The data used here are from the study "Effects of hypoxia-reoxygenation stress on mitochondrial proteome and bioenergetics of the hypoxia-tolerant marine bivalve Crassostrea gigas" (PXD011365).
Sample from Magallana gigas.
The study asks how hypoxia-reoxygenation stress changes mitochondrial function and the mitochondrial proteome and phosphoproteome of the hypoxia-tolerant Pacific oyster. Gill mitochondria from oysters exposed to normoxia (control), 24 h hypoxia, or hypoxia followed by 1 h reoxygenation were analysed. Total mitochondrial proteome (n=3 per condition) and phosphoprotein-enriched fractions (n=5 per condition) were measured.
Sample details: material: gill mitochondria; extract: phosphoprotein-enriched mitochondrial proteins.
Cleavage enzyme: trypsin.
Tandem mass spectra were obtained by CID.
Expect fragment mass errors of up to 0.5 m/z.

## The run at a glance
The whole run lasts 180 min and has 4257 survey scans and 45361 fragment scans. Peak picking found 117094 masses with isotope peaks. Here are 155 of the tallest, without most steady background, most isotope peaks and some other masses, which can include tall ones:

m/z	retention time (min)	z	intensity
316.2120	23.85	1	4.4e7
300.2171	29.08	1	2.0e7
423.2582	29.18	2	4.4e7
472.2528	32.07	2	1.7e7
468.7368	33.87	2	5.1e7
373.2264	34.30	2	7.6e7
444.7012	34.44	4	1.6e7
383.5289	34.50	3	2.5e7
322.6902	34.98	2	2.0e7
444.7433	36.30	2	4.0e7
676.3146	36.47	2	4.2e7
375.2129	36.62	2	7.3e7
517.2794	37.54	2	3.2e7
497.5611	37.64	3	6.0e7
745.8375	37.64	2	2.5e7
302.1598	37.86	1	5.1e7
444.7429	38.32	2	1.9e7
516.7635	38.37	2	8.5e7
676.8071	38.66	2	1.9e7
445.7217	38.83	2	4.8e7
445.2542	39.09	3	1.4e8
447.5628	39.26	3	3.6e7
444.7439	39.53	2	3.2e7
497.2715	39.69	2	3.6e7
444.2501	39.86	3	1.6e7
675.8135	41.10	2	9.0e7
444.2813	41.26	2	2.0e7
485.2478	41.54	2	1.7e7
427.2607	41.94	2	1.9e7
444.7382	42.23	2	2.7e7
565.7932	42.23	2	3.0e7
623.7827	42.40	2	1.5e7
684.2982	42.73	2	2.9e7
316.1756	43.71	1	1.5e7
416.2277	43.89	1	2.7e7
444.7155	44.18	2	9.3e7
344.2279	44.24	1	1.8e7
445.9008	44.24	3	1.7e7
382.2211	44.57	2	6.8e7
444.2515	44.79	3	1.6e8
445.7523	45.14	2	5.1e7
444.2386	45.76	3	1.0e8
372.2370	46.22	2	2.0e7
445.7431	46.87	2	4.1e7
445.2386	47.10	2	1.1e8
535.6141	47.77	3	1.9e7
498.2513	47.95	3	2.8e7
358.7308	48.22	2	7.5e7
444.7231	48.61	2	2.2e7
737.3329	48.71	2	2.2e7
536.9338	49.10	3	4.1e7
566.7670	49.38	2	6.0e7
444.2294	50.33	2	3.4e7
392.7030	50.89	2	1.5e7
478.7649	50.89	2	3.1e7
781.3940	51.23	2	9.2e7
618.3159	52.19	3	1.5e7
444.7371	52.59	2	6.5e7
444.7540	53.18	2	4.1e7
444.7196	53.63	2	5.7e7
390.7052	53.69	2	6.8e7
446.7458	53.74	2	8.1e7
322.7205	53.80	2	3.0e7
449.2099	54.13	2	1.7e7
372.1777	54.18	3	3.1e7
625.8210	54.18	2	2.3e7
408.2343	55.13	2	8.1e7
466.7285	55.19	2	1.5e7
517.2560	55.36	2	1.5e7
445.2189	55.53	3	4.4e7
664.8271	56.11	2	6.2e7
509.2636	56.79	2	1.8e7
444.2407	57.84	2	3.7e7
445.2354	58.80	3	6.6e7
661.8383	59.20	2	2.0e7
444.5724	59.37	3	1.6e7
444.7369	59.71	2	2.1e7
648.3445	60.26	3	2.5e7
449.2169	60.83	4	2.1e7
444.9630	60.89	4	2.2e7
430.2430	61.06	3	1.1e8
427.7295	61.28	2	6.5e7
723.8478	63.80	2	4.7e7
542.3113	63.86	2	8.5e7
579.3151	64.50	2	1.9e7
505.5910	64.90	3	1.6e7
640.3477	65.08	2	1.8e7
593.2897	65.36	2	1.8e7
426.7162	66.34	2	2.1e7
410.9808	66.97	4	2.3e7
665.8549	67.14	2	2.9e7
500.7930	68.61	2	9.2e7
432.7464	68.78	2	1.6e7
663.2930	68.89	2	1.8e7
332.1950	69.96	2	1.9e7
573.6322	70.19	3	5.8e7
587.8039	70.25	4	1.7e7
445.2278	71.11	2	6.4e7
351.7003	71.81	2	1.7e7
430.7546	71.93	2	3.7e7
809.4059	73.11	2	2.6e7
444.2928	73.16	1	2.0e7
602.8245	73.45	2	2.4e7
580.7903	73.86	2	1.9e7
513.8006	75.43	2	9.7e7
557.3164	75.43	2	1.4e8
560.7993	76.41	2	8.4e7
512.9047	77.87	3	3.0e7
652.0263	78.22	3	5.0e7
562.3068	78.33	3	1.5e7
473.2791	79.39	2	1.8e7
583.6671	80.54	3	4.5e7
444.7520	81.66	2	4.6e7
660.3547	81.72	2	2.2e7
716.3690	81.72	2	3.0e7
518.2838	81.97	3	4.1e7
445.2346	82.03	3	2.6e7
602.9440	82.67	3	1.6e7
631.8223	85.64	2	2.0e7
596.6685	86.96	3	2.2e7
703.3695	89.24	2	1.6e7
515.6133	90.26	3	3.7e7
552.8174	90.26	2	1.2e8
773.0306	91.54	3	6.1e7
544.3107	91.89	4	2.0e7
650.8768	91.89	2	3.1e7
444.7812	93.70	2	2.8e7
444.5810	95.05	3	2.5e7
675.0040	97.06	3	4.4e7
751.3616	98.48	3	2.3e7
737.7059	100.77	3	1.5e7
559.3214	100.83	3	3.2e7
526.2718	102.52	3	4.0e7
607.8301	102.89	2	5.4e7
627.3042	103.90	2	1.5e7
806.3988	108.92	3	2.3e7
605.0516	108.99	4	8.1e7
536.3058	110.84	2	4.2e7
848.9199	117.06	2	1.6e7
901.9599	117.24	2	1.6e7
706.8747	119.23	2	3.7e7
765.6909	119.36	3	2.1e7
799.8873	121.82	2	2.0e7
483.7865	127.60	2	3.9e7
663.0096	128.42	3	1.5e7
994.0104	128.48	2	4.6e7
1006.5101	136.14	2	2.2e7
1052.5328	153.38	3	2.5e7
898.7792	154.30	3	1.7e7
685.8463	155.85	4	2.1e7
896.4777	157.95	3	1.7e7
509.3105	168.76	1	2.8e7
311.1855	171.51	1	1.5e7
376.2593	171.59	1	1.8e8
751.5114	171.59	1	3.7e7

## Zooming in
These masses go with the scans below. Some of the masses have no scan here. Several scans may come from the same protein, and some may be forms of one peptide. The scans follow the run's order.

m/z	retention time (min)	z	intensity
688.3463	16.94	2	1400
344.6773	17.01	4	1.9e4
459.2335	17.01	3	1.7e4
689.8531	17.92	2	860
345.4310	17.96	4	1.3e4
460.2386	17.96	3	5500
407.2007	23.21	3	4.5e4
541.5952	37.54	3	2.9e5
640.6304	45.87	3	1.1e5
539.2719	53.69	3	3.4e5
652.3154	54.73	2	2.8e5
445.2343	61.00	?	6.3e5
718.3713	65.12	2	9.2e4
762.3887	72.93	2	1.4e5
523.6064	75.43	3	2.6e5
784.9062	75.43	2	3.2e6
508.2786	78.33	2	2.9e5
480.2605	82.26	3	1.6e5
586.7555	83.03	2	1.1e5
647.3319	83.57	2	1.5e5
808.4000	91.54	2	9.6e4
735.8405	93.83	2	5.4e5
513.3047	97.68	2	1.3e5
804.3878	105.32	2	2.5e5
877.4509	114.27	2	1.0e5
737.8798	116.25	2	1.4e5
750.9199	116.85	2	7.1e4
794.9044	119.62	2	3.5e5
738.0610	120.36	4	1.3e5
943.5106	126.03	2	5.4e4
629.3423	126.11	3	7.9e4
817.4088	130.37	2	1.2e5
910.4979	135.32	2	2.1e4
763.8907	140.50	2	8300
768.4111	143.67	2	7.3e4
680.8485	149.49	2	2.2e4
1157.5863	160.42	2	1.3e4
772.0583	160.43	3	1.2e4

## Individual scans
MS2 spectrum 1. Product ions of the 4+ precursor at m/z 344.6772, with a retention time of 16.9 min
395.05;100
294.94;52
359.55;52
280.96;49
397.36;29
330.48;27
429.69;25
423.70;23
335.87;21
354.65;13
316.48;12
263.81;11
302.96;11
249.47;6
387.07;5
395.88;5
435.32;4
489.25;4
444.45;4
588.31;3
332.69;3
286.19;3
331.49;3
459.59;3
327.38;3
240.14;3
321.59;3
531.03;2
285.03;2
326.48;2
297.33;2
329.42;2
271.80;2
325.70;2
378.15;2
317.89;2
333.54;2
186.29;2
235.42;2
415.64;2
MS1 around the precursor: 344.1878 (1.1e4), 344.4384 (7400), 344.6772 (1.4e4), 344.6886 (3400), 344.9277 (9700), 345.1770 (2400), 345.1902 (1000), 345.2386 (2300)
First choice: GRDC[Carbamidomethyl]VAIASDRR (95%)
From: Proteasome subunit beta (A0A8W8MB27, Magallana gigas)
Identified fragments:
y5++: 302.96
y6++: 359.55
y7++: 395.05
y7+++: 263.81
y8++: 444.45
b4: 489.25
b5: 588.31
b5++: 294.94
b6++: 330.48

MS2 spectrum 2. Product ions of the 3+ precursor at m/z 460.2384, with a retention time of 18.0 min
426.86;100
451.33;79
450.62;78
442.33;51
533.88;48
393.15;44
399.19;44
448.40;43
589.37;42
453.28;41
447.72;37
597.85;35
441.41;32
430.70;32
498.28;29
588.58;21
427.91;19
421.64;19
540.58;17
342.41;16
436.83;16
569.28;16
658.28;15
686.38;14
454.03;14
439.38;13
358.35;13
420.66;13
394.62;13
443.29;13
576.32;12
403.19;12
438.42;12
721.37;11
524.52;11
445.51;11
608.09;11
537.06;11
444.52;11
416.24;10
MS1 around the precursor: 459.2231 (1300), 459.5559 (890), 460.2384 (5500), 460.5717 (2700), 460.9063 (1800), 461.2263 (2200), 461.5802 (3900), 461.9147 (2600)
First choice: ALQHSALC[Carbamidomethyl]VSHR (99%)
From: CTP synthase (CGI_10026810, K1R0P8, Magallana gigas)
Identified fragments:
y3: 399.19
y4: 498.28
y5: 658.28
y7++: 421.64
y9++: 533.88
y10++: 597.85
b7: 721.37
b8++: 441.41

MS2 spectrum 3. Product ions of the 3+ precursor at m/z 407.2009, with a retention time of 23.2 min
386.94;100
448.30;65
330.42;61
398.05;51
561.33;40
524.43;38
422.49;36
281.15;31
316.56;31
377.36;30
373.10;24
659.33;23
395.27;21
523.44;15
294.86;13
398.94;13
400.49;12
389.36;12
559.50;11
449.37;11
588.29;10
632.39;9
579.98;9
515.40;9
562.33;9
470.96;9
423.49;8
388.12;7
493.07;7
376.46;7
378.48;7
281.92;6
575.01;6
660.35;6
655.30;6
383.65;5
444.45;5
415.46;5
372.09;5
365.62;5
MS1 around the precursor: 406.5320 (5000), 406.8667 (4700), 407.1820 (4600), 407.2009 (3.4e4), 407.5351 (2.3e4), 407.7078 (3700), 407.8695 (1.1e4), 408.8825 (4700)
Against scan 1, this peptide measures about 156.10 Da lighter. Recurring here: scan 1's b5, b5++ and b6++. Moved by the same mass, divided by the ion's charge: scan 1's y6++ to 281.15 (y5++ here), y7++ to 316.56 (y6++ here).
First choice: GRDC[Carbamidomethyl]VAIASDR (99%)
From: Proteasome subunit beta (A0A8W8MB27, Magallana gigas)
Identified fragments:
y3: 377.36
y4: 448.30
y5: 561.33
y5++: 281.15
y6: 632.39
y6++: 316.56
b5: 588.29
b5++: 294.86
b6: 659.33
b6++: 330.42
b7++: 386.94
b8++: 422.49
b10++: 523.44
y3 iso1: 378.48
y4 iso1: 449.37
y5 iso1: 562.33
b6 iso1: 660.35

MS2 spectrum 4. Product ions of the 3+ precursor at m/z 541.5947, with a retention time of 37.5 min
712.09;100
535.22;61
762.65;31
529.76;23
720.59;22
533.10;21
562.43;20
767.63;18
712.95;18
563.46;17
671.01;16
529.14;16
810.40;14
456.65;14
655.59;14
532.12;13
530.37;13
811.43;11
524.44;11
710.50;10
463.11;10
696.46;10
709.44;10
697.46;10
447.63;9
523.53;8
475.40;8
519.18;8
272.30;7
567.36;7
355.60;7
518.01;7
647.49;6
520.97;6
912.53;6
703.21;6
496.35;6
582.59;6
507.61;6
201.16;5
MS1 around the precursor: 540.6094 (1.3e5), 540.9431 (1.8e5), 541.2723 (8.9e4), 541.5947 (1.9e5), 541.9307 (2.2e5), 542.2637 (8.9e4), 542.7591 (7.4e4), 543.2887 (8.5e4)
First choice: VTINHPEGGEEEVGR (45%) / another sequence or form (55%)
From: cAMP-dependent protein kinase type II regulatory subunit (CGI_10011398, K1PIL3, Magallana gigas), if the peptide is right
Identified fragments:
y10++: 529.76
y12++: 655.59
y13++: 712.09
y14++: 762.65
b2: 201.16
b10++: 518.01
b11++: 582.59
b13++: 696.46
y10-H2O++: 520.97

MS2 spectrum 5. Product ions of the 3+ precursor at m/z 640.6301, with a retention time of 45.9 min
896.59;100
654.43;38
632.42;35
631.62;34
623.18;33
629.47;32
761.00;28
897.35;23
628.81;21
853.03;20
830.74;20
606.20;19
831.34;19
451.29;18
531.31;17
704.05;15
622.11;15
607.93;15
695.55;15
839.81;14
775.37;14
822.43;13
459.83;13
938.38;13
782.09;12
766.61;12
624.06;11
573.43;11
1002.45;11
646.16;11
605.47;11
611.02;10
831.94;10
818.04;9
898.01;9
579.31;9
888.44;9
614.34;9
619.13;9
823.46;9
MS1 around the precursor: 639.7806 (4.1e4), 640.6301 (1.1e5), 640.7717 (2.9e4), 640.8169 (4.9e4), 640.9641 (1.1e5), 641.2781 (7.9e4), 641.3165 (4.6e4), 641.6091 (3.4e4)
First choice: KMEEREDNLEDLNER (99%)
From: V-SNARE coiled-coil homology domain-containing protein (A0A8W8MY86, Magallana gigas)
Identified fragments:
y4: 531.31
y5: 646.16
y6: 775.37
y7: 888.44
y8: 1002.45
y12++: 766.61
y13++: 830.74
y14++: 896.59
b7++: 459.83
b9++: 573.43
b11++: 695.55

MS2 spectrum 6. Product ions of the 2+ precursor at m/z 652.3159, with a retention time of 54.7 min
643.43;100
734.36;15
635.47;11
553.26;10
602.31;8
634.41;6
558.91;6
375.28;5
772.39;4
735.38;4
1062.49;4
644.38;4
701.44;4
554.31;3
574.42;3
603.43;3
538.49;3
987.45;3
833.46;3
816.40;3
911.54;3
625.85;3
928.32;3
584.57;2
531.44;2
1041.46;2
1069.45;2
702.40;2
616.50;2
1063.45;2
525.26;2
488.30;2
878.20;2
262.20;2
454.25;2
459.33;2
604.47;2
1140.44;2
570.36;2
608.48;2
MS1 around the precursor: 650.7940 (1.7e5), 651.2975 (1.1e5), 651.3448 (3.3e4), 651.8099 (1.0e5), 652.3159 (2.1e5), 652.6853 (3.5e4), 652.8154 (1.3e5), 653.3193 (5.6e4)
First choice: QIDNVC[Carbamidomethyl]DQLAK (98%)
From: Palmitoyl-protein thioesterase 1 (A0A8W8JR52, Magallana gigas)
Identified fragments:
y4: 459.33
y5: 574.42
y6: 734.36
y7: 833.46
y9: 1062.49
b5: 570.36
y7-NH3: 816.40
b4-NH3: 454.25
b5-NH3: 553.26
b9-NH3: 1069.45
b10-NH3: 1140.44
precursor-H2O++: 643.43
b5-NH3 iso1: 554.31
y6 iso1: 735.38
y9 iso1: 1063.45

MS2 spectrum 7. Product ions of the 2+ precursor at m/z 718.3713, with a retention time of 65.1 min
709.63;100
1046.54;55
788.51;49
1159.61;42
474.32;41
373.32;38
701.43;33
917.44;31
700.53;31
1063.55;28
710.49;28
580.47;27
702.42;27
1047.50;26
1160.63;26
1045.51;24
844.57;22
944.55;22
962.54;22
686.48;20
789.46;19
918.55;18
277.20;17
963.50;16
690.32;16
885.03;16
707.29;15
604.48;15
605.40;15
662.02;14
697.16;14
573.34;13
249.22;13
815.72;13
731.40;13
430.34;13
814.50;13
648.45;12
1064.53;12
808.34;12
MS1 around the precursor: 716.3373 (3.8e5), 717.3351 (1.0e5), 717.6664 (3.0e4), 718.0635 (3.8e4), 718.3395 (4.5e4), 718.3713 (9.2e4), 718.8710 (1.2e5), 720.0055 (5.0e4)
First choice: YLIEEGGTVTPEK (99%)
From: Poly [ADP-ribose] polymerase (A0A8W8I2B4, Magallana gigas)
Identified fragments:
y3: 373.32
y4: 474.32
y5: 573.34
y7: 731.40
y8: 788.51
y9: 917.44
y10: 1046.54
y11: 1159.61
y11++: 580.47
b2: 277.20
b5: 648.45
b9: 962.54
b10: 1063.55
b11: 1160.63
b9-H2O: 944.55
b10-H2O: 1045.51
a2: 249.22
precursor-H2O++: 709.63
y8 iso1: 789.46
y9 iso1: 918.55
b9 iso1: 963.50
y10 iso1: 1047.50
b10 iso1: 1064.53

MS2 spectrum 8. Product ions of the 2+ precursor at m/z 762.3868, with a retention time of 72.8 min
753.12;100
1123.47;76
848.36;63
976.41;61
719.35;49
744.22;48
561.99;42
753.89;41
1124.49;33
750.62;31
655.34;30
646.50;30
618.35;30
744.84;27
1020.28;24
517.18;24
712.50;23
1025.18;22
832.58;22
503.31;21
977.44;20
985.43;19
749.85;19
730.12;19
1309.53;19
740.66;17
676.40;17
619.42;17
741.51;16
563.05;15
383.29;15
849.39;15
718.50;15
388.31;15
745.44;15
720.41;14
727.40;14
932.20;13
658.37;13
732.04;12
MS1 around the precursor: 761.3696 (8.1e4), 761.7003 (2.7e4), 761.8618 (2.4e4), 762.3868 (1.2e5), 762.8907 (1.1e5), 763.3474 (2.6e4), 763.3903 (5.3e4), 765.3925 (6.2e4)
First choice: ITSVFQETTENVR (99%)
From: ApaG domain-containing protein (A0A8W8K2N2, Magallana gigas)
Identified fragments:
y3: 388.31
y4: 517.18
y5: 618.35
y6: 719.35
y7: 848.36
y8: 976.41
y9: 1123.47
y11: 1309.53
y11++: 655.34
b6: 676.40
b4-H2O: 383.29
b6-H2O: 658.37
precursor-H2O++: 753.12
y6 iso1: 720.41
y7 iso1: 849.39
y8 iso1: 977.44
y9 iso1: 1124.49

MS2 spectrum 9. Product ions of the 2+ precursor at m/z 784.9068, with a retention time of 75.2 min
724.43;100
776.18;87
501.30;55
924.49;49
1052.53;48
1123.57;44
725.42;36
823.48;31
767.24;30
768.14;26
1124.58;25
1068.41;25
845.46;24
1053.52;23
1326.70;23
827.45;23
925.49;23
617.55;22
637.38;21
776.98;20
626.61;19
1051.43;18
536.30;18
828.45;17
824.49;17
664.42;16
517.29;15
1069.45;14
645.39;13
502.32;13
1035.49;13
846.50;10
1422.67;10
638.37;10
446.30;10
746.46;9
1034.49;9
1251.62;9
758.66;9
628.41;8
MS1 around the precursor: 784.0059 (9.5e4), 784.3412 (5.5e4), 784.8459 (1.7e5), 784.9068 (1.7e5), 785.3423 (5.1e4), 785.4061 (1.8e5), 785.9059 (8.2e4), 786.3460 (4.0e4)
First choice: FGIQAQTVSTNFQK (99%)
From: Proteasome subunit beta (A0A8W8MB27, Magallana gigas)
Identified fragments:
y4: 536.30
y5: 637.38
y6: 724.43
y7: 823.48
y8: 924.49
y9: 1052.53
y10: 1123.57
y11: 1251.62
y11++: 626.61
b4: 446.30
b5: 517.29
b6: 645.39
b7: 746.46
b8: 845.46
b13: 1422.67
y9-H2O: 1034.49
y9-NH3: 1035.49
b6-NH3: 628.41
b8-H2O: 827.45
precursor-H2O++: 776.18
y5 iso1: 638.37
y6 iso1: 725.42
y7 iso1: 824.49
b8 iso1: 846.50
y8 iso1: 925.49
y9 iso1: 1053.52
y10 iso1: 1124.58

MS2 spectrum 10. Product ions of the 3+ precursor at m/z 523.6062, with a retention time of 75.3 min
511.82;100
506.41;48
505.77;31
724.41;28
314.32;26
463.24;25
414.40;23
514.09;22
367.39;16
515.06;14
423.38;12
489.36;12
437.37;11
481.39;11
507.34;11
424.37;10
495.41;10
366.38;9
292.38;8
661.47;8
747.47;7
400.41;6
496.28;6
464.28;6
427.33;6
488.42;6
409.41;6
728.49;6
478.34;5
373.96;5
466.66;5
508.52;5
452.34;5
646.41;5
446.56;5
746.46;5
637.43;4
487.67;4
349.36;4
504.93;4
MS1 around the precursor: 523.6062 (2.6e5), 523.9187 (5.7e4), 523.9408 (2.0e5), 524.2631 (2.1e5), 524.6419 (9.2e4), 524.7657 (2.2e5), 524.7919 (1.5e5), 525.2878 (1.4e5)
The same neutral mass as scan 9, in a different charge state and at about the same time. Recurring here: that scan's b7, y5 and y6.
First choice: FGIQAQTVSTNFQK (90%)
From: Proteasome subunit beta (A0A8W8MB27, Magallana gigas)
Identified fragments:
y5: 637.43
y6: 724.41
y8++: 463.24
b7: 746.46
b8++: 423.38
b8-H2O++: 414.40
a5: 489.36

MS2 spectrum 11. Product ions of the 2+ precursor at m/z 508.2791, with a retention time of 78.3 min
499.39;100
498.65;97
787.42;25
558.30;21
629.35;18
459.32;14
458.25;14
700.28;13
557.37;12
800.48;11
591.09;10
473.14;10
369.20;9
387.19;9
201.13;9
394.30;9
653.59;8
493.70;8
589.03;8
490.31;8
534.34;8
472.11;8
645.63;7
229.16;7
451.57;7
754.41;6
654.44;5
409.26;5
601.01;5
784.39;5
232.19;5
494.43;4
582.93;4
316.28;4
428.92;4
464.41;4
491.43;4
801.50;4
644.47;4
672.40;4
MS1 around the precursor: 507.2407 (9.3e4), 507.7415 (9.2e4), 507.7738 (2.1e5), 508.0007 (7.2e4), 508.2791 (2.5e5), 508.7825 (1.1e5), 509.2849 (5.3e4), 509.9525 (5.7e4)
First choice: DLSAAVNLGR (99%)
From: Large ribosomal subunit protein uL18m (A0A8W8K3M2, Magallana gigas)
Identified fragments:
y2: 232.19
y4: 459.32
y5: 558.30
y6: 629.35
y7: 700.28
y8: 787.42
y8++: 394.30
b2: 229.16
b3: 316.28
b4: 387.19
b5: 458.25
b6: 557.37
b8: 784.39
b4-H2O: 369.20
a2: 201.13
precursor-H2O++: 499.39

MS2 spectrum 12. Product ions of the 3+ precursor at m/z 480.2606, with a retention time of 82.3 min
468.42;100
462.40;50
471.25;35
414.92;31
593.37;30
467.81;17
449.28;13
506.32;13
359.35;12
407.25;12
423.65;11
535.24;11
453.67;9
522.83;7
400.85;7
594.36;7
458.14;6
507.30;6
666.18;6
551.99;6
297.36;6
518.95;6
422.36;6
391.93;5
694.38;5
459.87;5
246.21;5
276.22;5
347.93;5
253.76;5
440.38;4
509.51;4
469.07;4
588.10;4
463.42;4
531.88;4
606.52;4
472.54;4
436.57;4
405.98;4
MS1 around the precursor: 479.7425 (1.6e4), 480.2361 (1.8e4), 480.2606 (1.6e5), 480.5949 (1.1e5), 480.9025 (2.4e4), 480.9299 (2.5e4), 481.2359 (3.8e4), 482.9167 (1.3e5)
First choice: EKPINYTSFLAR (99%)
From: Insulin-degrading enzyme (A0A8W8IQI0, Magallana gigas)
Identified fragments:
y2: 246.21
y3: 359.35
y4: 506.32
y5: 593.37
y6: 694.38
y6++: 347.93
b4: 468.42
b7++: 423.65
b7-H2O++: 414.92
y5 iso1: 594.36

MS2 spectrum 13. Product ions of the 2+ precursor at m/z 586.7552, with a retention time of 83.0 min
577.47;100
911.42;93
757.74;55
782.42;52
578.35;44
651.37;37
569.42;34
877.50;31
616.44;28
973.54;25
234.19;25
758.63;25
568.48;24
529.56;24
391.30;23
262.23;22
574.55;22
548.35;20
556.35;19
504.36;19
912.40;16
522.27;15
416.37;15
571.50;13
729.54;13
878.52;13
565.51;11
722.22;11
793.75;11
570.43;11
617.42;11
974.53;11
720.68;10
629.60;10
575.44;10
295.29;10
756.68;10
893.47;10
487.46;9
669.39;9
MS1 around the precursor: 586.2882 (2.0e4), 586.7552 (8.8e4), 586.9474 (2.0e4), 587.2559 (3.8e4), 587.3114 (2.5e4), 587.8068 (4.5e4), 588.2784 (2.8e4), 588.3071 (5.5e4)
First choice: NFEMFNADGK (99%)
From: Stromal interaction molecule 1 (CGI_10022563, K1QEU3, Magallana gigas)
Identified fragments:
y5: 504.36
y6: 651.37
y7: 782.42
y8: 911.42
b2: 262.23
b3: 391.30
b4: 522.27
b5: 669.39
y8-H2O: 893.47
a2: 234.19
precursor-H2O++: 577.47
y8 iso1: 912.40

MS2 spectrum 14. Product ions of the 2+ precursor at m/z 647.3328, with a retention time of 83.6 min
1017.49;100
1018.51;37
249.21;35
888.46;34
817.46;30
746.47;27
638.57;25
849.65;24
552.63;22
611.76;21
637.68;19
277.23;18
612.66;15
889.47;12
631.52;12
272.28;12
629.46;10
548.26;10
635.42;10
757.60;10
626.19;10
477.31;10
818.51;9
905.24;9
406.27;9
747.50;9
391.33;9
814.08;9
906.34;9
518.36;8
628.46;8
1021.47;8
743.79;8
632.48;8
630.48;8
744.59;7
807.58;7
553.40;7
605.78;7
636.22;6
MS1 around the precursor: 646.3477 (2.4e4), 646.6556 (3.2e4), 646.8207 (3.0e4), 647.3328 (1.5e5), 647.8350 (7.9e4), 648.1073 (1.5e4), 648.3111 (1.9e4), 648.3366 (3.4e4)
First choice: YIEAADLELEK (99%)
From: CTP synthase (CGI_10026810, K1R0P8, Magallana gigas)
Identified fragments:
y4: 518.36
y5: 631.52
y6: 746.47
y7: 817.46
y8: 888.46
y9: 1017.49
b2: 277.23
b3: 406.27
b4: 477.31
b5: 548.26
a2: 249.21
precursor-H2O++: 638.57
y6 iso1: 747.50
y7 iso1: 818.51
y8 iso1: 889.47

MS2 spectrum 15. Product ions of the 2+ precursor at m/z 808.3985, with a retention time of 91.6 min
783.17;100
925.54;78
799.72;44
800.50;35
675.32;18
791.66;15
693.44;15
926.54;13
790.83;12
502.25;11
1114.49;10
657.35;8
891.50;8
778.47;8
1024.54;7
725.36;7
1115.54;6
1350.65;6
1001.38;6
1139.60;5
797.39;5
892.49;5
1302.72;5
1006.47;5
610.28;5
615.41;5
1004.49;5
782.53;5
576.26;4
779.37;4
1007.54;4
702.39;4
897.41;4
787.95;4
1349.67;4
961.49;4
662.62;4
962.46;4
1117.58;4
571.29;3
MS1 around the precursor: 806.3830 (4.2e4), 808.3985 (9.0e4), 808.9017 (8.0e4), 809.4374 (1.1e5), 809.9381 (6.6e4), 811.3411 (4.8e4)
First choice: HEETLDLYLPETR (99%)
From: Arylformamidase (A0A8W8JWM8, Magallana gigas)
Identified fragments:
y4: 502.25
y5: 615.41
y6: 778.47
y7: 891.50
y8: 1006.47
y11: 1349.67
y11++: 675.32
b5: 610.28
b6: 725.36
b8: 1001.38
b9: 1114.49
precursor-H2O++: 799.72
y6 iso1: 779.37
y7 iso1: 892.49
b9 iso1: 1115.54

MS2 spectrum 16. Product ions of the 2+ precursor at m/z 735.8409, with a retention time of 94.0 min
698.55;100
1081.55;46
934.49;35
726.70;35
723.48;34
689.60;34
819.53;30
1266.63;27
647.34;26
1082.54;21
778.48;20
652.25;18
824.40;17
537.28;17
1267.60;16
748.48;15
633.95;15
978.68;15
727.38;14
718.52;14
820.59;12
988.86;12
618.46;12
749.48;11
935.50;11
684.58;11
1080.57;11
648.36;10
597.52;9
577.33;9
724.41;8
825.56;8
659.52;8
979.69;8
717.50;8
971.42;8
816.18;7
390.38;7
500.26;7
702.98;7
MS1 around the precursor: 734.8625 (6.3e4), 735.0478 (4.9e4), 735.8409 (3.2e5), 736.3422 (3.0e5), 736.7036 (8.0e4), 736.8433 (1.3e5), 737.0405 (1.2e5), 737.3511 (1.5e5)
First choice: KLEEFTADFGQEG (99%)
From: vesicle-fusing ATPase (CGI_10010435, K1QKK5, Magallana gigas)
Identified fragments:
y4: 390.38
y5: 537.28
y6: 652.25
y7: 723.48
y8: 824.40
y9: 971.42
b4: 500.26
b5: 647.34
b6: 748.48
b7: 819.53
b8: 934.49
b9: 1081.55
b11: 1266.63
b11++: 633.95
b12++: 698.55
precursor-H2O++: 726.70
b5 iso1: 648.36
y7 iso1: 724.41
b7 iso1: 820.59
y8 iso1: 825.56
b8 iso1: 935.50
b9 iso1: 1082.54
b11 iso1: 1267.60

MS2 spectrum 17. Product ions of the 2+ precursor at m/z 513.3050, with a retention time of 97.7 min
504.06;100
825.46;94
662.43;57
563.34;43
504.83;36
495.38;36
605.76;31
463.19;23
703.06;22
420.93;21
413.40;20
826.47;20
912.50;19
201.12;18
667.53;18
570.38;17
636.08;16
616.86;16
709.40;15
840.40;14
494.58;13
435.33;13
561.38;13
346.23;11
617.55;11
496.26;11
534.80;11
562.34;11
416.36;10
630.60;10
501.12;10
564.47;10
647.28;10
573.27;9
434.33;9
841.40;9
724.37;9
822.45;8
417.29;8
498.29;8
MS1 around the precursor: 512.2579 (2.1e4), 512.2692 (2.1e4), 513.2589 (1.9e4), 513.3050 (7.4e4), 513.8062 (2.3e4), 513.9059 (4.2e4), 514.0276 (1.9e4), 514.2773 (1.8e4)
First choice: LSYVFVIGK (99%)
From: 40S ribosomal protein S4 (A0A8W8JCH0, Magallana gigas)
Identified fragments:
y4: 416.36
y5: 563.34
y6: 662.43
y7: 825.46
y7++: 413.40
y8: 912.50
b2: 201.12
b4: 463.19
b6: 709.40
b7: 822.45
b3-H2O: 346.23
precursor-H2O++: 504.06
y5 iso1: 564.47
y7 iso1: 826.47

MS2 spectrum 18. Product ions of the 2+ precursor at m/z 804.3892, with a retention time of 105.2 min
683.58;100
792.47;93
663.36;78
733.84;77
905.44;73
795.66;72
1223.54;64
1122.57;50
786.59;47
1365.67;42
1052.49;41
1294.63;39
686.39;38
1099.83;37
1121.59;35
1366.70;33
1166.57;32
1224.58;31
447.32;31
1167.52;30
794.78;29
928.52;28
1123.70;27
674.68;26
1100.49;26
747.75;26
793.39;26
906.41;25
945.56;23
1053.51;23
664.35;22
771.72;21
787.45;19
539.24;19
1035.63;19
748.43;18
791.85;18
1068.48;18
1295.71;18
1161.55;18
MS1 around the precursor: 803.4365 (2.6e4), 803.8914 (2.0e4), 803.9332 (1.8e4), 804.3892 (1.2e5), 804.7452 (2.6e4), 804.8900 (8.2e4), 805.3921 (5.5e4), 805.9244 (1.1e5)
First choice: IEAAGNFLESEWNK (95%)
From: Uncharacterized protein (CGI_10004063, K1R5R9, Magallana gigas)
Identified fragments:
y3: 447.32
y5: 663.36
y6: 792.47
y7: 905.44
y8: 1052.49
y9: 1166.57
y10: 1223.54
y11: 1294.63
y12: 1365.67
y12++: 683.58
y13++: 747.75
b9: 945.56
b11: 1161.55
b6-NH3: 539.24
b9-NH3: 928.52
precursor-H2O++: 795.66
y5 iso1: 664.35
y6 iso1: 793.39
y7 iso1: 906.41
y8 iso1: 1053.51
y9 iso1: 1167.52
y10 iso1: 1224.58
y11 iso1: 1295.71
y12 iso1: 1366.70

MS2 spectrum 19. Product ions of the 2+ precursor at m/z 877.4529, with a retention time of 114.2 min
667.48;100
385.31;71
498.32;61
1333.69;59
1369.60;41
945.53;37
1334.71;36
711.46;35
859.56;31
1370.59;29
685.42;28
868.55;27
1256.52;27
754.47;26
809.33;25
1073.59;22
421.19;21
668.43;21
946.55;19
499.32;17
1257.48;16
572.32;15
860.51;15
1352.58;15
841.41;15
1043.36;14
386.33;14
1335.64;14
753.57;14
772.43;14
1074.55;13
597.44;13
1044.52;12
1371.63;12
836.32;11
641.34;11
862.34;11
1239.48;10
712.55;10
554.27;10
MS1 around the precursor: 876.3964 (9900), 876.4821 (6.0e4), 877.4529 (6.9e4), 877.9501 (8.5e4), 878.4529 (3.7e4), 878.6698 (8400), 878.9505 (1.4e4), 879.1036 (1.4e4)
First choice: FTGDPYQAYNVLPLR (99%)
From: RNA (guanine-9-)-methyltransferase domain-containing protein 1 (A0A8W8LX64, Magallana gigas)
Identified fragments:
y3: 385.31
y4: 498.32
y5: 597.44
y6: 711.46
y8: 945.53
y9: 1073.59
y11: 1333.69
y11++: 667.48
y13++: 753.57
b4: 421.19
b7: 809.33
b9: 1043.36
b11: 1256.52
b12: 1369.60
b8-H2O: 862.34
b11-NH3: 1239.48
b12-NH3: 1352.58
precursor-H2O++: 868.55
y3 iso1: 386.33
y4 iso1: 499.32
y6 iso1: 712.55
y8 iso1: 946.55
b9 iso1: 1044.52
y9 iso1: 1074.55
b11 iso1: 1257.48
y11 iso1: 1334.71
b12 iso1: 1370.59

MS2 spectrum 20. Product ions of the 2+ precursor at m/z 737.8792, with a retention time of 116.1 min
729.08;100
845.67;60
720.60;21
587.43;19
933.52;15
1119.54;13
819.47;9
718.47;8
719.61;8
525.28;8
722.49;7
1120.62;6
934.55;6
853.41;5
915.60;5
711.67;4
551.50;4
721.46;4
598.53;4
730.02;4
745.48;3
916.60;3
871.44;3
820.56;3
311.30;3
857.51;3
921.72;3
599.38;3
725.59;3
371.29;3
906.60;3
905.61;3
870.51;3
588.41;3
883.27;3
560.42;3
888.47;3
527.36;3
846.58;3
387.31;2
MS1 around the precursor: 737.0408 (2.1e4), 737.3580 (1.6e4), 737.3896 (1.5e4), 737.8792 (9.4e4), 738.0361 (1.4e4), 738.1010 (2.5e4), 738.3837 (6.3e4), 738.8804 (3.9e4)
First choice: QGGIWNTMPLMVK (90%)
From: Vesicular integral-membrane protein VIP36 (CGI_10007093, K1P8G6, Magallana gigas)
Identified fragments:
y5: 587.43
y6: 718.47
y7: 819.47
y8: 933.52
y9: 1119.54
y9++: 560.42
b8: 888.47
y8-H2O: 915.60
b5-NH3: 525.28
b8-H2O: 870.51
b8-NH3: 871.44
precursor-H2O++: 729.08
y5 iso1: 588.41
y7 iso1: 820.56
y8-H2O iso1: 916.60
y8 iso1: 934.55
y9 iso1: 1120.62

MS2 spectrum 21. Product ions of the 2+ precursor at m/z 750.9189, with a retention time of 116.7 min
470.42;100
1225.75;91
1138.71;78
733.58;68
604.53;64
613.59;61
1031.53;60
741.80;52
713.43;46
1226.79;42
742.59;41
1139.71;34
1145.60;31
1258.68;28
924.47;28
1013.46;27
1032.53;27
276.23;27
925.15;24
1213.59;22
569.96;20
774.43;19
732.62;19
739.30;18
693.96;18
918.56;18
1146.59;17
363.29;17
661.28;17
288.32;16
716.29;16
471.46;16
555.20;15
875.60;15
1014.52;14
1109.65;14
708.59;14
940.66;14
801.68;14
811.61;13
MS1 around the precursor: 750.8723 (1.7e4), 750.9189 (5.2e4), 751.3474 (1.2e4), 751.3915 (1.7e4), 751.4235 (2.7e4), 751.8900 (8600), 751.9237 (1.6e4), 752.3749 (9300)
First choice: FQSPTEDLIPIIK (99%)
From: Poly [ADP-ribose] polymerase (A0A8W8I2B4, Magallana gigas)
Identified fragments:
y4: 470.42
y7: 811.61
y8: 940.66
y10: 1138.71
y10++: 569.96
y11: 1225.75
y11++: 613.59
b2: 276.23
b3: 363.29
b8: 918.56
b9: 1031.53
b9-H2O: 1013.46
precursor-H2O++: 741.80
y4 iso1: 471.46
b9 iso1: 1032.53
y10 iso1: 1139.71
y11 iso1: 1226.79

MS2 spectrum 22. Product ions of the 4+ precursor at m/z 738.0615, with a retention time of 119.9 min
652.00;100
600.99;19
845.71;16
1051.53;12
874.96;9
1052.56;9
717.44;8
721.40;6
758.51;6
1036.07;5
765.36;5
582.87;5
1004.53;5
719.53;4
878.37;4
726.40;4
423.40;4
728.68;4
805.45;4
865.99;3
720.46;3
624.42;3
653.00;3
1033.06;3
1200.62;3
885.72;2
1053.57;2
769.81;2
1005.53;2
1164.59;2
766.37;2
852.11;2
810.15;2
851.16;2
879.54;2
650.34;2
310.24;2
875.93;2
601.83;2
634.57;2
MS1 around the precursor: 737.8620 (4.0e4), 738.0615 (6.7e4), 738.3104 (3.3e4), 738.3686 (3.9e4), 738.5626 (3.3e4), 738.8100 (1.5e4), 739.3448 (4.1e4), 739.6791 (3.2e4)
First choice: KPDDWDDEMDGEWEPPQIDNPEYK selected as M+1 (90%)
From: Calreticulin (A0A8W8KPL5, Magallana gigas)
Identified fragments:
y2: 310.24
y5: 650.34
y6: 765.36
y7: 878.37
y10: 1200.62
y10++: 600.99
y12++: 758.51
b12++: 717.44
b14++: 874.96
b17++: 1036.07
y6 iso1: 766.37
y7 iso1: 879.54

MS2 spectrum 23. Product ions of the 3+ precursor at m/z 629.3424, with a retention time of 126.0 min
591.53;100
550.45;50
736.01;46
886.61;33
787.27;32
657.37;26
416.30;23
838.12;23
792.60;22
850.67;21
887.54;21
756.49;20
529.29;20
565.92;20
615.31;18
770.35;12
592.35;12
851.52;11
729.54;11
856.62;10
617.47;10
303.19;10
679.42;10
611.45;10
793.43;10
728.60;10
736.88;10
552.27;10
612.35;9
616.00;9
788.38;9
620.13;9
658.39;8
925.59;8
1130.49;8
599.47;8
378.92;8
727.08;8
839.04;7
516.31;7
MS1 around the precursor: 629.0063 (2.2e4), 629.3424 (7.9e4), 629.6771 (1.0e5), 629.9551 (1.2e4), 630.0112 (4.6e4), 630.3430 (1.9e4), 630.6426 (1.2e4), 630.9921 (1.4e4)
First choice: SVDQSGNVPFVVQIIQR (99%)
From: Calpain catalytic domain-containing protein (A0A8W8M7G9, Magallana gigas)
Identified fragments:
y2: 303.19
y3: 416.30
y4: 529.29
y5: 657.37
y6: 756.49
y6++: 378.92
y9++: 550.45
y15++: 850.67
b8: 787.27
b10++: 516.31
b11: 1130.49
b11++: 565.92
b12++: 615.31
b13++: 679.42
b14++: 736.01
b15++: 792.60
b16++: 856.62
b8-NH3: 770.35
b14-H2O++: 727.08
y5 iso1: 658.39
b8 iso1: 788.38

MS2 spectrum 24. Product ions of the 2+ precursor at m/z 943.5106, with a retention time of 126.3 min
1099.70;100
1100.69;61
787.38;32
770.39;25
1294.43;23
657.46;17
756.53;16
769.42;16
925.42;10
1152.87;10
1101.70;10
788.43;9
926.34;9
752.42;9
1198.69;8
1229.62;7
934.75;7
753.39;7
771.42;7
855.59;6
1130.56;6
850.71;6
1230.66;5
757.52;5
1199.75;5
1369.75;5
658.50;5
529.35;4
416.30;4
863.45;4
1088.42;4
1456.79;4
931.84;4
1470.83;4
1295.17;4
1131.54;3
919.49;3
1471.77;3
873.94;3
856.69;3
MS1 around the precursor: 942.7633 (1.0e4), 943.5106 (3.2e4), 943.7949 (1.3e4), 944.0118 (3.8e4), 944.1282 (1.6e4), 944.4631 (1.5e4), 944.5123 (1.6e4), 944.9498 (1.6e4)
The same neutral mass as scan 23, in a different charge state and at about the same time. The peaks in common include scan 23's b8, b11, y3, y4, y5, y6 and y15++.
First choice: SVDQSGNVPFVVQIIQR (99%)
From: Calpain catalytic domain-containing protein (A0A8W8M7G9, Magallana gigas)
Identified fragments:
y3: 416.30
y4: 529.35
y5: 657.46
y6: 756.53
y7: 855.59
y9: 1099.70
y10: 1198.69
y12: 1369.75
y13: 1456.79
y15++: 850.71
b8: 787.38
b11: 1130.56
b12: 1229.62
b14: 1470.83
b8-H2O: 769.42
b8-NH3: 770.39
precursor-H2O++: 934.75
y5 iso1: 658.50
y6 iso1: 757.52
b8-NH3 iso1: 771.42
b8 iso1: 788.43
y7 iso1: 856.69
y9 iso1: 1100.69
b11 iso1: 1131.54
y10 iso1: 1199.75
b12 iso1: 1230.66
b14 iso1: 1471.77

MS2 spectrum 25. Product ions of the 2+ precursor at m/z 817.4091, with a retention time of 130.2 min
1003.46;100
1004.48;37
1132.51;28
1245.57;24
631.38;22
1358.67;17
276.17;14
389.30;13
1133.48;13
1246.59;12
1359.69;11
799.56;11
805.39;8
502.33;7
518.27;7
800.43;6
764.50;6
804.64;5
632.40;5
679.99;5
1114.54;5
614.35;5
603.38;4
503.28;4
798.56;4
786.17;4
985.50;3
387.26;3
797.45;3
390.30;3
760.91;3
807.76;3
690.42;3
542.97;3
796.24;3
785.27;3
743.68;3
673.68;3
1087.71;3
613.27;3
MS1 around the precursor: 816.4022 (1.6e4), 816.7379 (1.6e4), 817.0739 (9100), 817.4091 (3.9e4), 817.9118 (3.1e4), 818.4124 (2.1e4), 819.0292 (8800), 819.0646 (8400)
First choice: FQILEPTDEDWLK (99%)
From: RNA (guanine-9-)-methyltransferase domain-containing protein 1 (A0A8W8LX64, Magallana gigas)
Identified fragments:
y5: 690.42
y6: 805.39
y8: 1003.46
y9: 1132.51
y10: 1245.57
y11: 1358.67
y11++: 679.99
b2: 276.17
b3: 389.30
b4: 502.33
b5: 631.38
y8-H2O: 985.50
y9-H2O: 1114.54
b5-H2O: 613.27
b5-NH3: 614.35
a5: 603.38
b3 iso1: 390.30
b5 iso1: 632.40
y8 iso1: 1004.48
y9 iso1: 1133.48
y10 iso1: 1246.59
y11 iso1: 1359.69

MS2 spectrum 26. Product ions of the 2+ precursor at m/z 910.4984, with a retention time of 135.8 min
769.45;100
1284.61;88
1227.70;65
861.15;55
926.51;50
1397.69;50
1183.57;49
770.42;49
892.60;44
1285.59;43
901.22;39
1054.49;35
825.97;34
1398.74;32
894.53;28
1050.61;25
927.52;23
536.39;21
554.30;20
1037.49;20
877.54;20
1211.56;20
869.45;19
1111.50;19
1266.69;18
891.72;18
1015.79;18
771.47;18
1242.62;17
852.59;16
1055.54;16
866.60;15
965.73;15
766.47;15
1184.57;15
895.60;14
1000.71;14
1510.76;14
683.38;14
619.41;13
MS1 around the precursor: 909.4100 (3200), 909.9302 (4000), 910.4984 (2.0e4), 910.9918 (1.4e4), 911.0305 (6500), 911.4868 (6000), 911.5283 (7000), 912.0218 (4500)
First choice: VPLLLTEQGVSEYLMK (99%)
From: CTP synthase (CGI_10026810, K1R0P8, Magallana gigas)
Identified fragments:
y4: 554.30
y5: 683.38
y6: 770.42
y7: 869.45
y8: 926.51
y9: 1054.49
y10: 1183.57
y11: 1284.61
y12: 1397.69
y13: 1510.76
y15++: 861.15
b5: 536.39
b7: 766.47
b8: 894.53
b10: 1050.61
b12: 1266.69
y9-NH3: 1037.49
b6-H2O: 619.41
b8-NH3: 877.54
precursor-H2O++: 901.22
y6 iso1: 771.47
b8 iso1: 895.60
y8 iso1: 927.52
y9 iso1: 1055.54
y10 iso1: 1184.57
y11 iso1: 1285.59
y12 iso1: 1398.74

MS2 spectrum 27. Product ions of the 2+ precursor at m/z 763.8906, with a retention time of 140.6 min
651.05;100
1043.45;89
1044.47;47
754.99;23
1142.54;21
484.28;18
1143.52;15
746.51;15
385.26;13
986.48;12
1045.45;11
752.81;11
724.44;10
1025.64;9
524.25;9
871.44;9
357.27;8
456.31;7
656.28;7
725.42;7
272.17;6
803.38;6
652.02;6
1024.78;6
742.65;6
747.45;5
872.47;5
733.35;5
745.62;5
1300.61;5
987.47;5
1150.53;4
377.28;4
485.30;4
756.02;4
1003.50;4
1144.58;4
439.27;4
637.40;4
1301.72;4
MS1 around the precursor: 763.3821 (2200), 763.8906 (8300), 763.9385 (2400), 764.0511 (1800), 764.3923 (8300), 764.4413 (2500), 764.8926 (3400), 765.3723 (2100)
First choice: VGDLVGDFSLFTEK (99%)
From: Adenylosuccinate synthetase (CGI_10020477, K1R984, Magallana gigas)
Identified fragments:
y3: 377.28
y4: 524.25
y5: 637.40
y6: 724.44
y7: 871.44
y8: 986.48
y9: 1043.45
y10: 1142.54
b3: 272.17
b4: 385.26
b5: 484.28
b7: 656.28
b8: 803.38
b10: 1003.50
b11: 1150.53
a4: 357.27
a5: 456.31
precursor-H2O++: 754.99
b5 iso1: 485.30
y8 iso1: 987.47
y9 iso1: 1044.47
y10 iso1: 1143.52

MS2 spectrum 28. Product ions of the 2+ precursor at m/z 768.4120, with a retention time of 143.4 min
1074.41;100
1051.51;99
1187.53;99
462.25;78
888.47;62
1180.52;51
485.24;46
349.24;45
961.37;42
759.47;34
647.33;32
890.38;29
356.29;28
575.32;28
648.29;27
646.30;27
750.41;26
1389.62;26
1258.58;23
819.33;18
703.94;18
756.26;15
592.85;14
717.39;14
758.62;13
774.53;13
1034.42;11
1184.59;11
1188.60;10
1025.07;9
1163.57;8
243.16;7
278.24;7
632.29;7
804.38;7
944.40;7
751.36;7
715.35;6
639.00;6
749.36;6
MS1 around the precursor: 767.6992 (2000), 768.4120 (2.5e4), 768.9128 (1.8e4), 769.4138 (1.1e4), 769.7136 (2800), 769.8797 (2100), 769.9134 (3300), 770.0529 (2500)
First choice: [Acetyl]-SILEYNGAAIIAMK (99%)
From: Proteasome subunit beta (A0A8W8MB27, Magallana gigas)
Identified fragments:
y2: 278.24
y3: 349.24
y4: 462.25
y5: 575.32
y6: 646.30
y7: 717.39
y8: 774.53
y9: 888.47
y10: 1051.51
y11: 1180.52
y12++: 647.33
y13++: 703.94
b2: 243.16
b3: 356.29
b4: 485.24
b5: 648.29
b7: 819.33
b8: 890.38
b9: 961.37
b10: 1074.41
b11: 1187.53
b12: 1258.58
b13: 1389.62
y10-NH3: 1034.42
y11-NH3: 1163.57
b9-NH3: 944.40
precursor-H2O++: 759.47
b11 iso1: 1188.60

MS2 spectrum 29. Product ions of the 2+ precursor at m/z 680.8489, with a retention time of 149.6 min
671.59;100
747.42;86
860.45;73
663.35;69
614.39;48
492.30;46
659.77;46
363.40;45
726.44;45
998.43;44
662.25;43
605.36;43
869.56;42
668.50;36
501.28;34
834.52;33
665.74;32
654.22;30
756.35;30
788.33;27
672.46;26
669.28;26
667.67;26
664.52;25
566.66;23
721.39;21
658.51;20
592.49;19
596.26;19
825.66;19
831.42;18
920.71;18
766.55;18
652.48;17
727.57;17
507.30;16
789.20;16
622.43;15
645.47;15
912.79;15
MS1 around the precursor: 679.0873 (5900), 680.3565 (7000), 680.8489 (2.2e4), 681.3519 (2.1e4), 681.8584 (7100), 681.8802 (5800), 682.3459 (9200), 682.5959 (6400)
First choice: DASNLLAALEGMR (90%)
From: Soluble interferon alpha/beta receptor OPG204 (A0A8W8MLA9, Magallana gigas)
Identified fragments:
y3: 363.40
y4: 492.30
y5: 605.36
y7: 747.42
y8: 860.45
b5: 501.28
b6: 614.39
b8: 756.35
b9: 869.56
b10: 998.43
b6-H2O: 596.26
precursor-H2O++: 671.59

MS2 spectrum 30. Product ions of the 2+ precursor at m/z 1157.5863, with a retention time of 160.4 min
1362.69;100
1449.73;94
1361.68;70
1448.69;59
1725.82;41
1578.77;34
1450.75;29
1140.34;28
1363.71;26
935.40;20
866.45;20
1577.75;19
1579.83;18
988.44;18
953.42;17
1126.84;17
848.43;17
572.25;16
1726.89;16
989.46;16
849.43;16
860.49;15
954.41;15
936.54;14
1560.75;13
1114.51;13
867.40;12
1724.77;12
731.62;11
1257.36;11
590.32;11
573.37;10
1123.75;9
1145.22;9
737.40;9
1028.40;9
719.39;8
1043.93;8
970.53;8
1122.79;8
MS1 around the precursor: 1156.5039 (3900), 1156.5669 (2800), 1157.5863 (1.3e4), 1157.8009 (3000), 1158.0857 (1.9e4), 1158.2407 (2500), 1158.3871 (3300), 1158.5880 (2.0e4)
First choice: DLFTLFESPLYQEDWLGLK (90%)
From: Palmitoyl-protein thioesterase 1 (A0A8W8JR52, Magallana gigas)
Identified fragments:
y7: 860.49
y8: 988.44
y11: 1361.68
y12: 1448.69
y13: 1577.75
y14: 1724.77
b5: 590.32
b6: 737.40
b7: 866.45
b8: 953.42
y13-NH3: 1560.75
b5-H2O: 572.25
b6-H2O: 719.39
b7-H2O: 848.43
b8-H2O: 935.40
b7 iso1: 867.40
b8-H2O iso1: 936.54

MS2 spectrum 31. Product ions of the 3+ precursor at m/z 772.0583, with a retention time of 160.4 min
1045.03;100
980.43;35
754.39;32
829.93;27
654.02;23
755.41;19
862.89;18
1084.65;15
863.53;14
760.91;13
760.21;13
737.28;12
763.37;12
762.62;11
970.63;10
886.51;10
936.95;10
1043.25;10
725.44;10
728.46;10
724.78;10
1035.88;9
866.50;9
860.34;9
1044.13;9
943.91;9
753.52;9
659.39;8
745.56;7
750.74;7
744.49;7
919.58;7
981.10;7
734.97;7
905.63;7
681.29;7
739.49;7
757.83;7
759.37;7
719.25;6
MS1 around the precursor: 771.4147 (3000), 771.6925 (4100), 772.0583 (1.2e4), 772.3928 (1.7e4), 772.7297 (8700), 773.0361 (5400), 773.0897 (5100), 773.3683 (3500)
Same neutral mass as scan 30, at another charge and at about the same time. The peaks in common include that scan's b6, b7 and y7.
First choice: DLFTLFESPLYQEDWLGLK (90%)
From: Palmitoyl-protein thioesterase 1 (A0A8W8JR52, Magallana gigas)
Identified fragments:
y7: 860.34
y11++: 681.29
y12++: 724.78
y14++: 862.89
y15++: 919.58
b6: 737.28
b7: 866.50
b18++: 1084.65

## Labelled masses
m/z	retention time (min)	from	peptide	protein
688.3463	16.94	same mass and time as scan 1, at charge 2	GRDC[Carbamidomethyl]VAIASDRR	Proteasome subunit beta (A0A8W8MB27)
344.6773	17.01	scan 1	GRDC[Carbamidomethyl]VAIASDRR	Proteasome subunit beta (A0A8W8MB27)
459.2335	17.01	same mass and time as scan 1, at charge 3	GRDC[Carbamidomethyl]VAIASDRR	Proteasome subunit beta (A0A8W8MB27)
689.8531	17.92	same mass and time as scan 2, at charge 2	ALQHSALC[Carbamidomethyl]VSHR	CTP synthase (K1R0P8)
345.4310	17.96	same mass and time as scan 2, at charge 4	ALQHSALC[Carbamidomethyl]VSHR	CTP synthase (K1R0P8)
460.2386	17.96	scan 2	ALQHSALC[Carbamidomethyl]VSHR	CTP synthase (K1R0P8)
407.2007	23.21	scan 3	GRDC[Carbamidomethyl]VAIASDR	Proteasome subunit beta (A0A8W8MB27)
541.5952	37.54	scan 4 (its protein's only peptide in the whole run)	VTINHPEGGEEEVGR (only a guess)	cAMP-dependent protein kinase type II regulatory subunit (K1PIL3), if the peptide is right (rests on one peptide)
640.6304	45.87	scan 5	KMEEREDNLEDLNER	V-SNARE coiled-coil homology domain-containing protein (A0A8W8MY86)
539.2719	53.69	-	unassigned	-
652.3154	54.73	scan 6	QIDNVC[Carbamidomethyl]DQLAK	Palmitoyl-protein thioesterase 1 (A0A8W8JR52)
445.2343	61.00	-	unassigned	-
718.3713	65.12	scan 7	YLIEEGGTVTPEK	Poly [ADP-ribose] polymerase (A0A8W8I2B4)
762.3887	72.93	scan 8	ITSVFQETTENVR	ApaG domain-containing protein (A0A8W8K2N2)
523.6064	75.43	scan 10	FGIQAQTVSTNFQK	Proteasome subunit beta (A0A8W8MB27)
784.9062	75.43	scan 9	FGIQAQTVSTNFQK	Proteasome subunit beta (A0A8W8MB27)
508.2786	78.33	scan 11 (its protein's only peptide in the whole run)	DLSAAVNLGR	Large ribosomal subunit protein uL18m (A0A8W8K3M2) (rests on one peptide)
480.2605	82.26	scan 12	EKPINYTSFLAR	Insulin-degrading enzyme (A0A8W8IQI0)
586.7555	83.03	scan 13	NFEMFNADGK	Stromal interaction molecule 1 (K1QEU3)
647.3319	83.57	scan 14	YIEAADLELEK	CTP synthase (K1R0P8)
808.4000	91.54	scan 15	HEETLDLYLPETR	Arylformamidase (A0A8W8JWM8)
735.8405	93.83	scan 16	KLEEFTADFGQEG	vesicle-fusing ATPase (K1QKK5)
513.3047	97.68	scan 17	LSYVFVIGK	40S ribosomal protein S4 (A0A8W8JCH0)
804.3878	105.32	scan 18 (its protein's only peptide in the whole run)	IEAAGNFLESEWNK	Uncharacterized protein (K1R5R9) (rests on one peptide)
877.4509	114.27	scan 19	FTGDPYQAYNVLPLR	RNA (guanine-9-)-methyltransferase domain-containing protein 1 (A0A8W8LX64)
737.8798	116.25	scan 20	QGGIWNTMPLMVK	Vesicular integral-membrane protein VIP36 (K1P8G6)
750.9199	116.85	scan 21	FQSPTEDLIPIIK	Poly [ADP-ribose] polymerase (A0A8W8I2B4)
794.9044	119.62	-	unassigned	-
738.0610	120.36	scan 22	KPDDWDDEMDGEWEPPQIDNPEYK selected as M+1	Calreticulin (A0A8W8KPL5)
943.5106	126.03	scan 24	SVDQSGNVPFVVQIIQR	Calpain catalytic domain-containing protein (A0A8W8M7G9)
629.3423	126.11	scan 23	SVDQSGNVPFVVQIIQR	Calpain catalytic domain-containing protein (A0A8W8M7G9)
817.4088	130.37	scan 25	FQILEPTDEDWLK	RNA (guanine-9-)-methyltransferase domain-containing protein 1 (A0A8W8LX64)
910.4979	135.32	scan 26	VPLLLTEQGVSEYLMK	CTP synthase (K1R0P8)
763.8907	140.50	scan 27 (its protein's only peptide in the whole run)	VGDLVGDFSLFTEK	Adenylosuccinate synthetase (K1R984) (rests on one peptide)
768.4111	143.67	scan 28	[Acetyl]-SILEYNGAAIIAMK	Proteasome subunit beta (A0A8W8MB27)
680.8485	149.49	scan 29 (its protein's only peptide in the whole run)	DASNLLAALEGMR	Soluble interferon alpha/beta receptor OPG204 (A0A8W8MLA9) (rests on one peptide)
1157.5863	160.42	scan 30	DLFTLFESPLYQEDWLGLK	Palmitoyl-protein thioesterase 1 (A0A8W8JR52)
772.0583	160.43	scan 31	DLFTLFESPLYQEDWLGLK	Palmitoyl-protein thioesterase 1 (A0A8W8JR52)

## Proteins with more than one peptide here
- Scans 1, 3, 9, 10 and 28: 4 peptides of Proteasome subunit beta (A0A8W8MB27, Magallana gigas). These scans cover residues 2-41 of its 205 residues.
- Scans 2, 14 and 26: 3 peptides of CTP synthase (CGI_10026810, K1R0P8, Magallana gigas). These scans cover residues 301-316, 369-380 and 385-395 of its 653 residues.
- Scans 6, 30 and 31: 2 peptides of Palmitoyl-protein thioesterase 1 (A0A8W8JR52, Magallana gigas). These scans cover residues 80-90 and 243-261 of its 297 residues.
- Scans 7 and 21: 2 peptides of Poly [ADP-ribose] polymerase (A0A8W8I2B4, Magallana gigas). These scans cover residues 74-86 and 913-925 of its 2460 residues.
- Scans 19 and 25: 2 peptides of RNA (guanine-9-)-methyltransferase domain-containing protein 1 (A0A8W8LX64, Magallana gigas). These scans cover residues 86-98 and 343-357 of its 368 residues.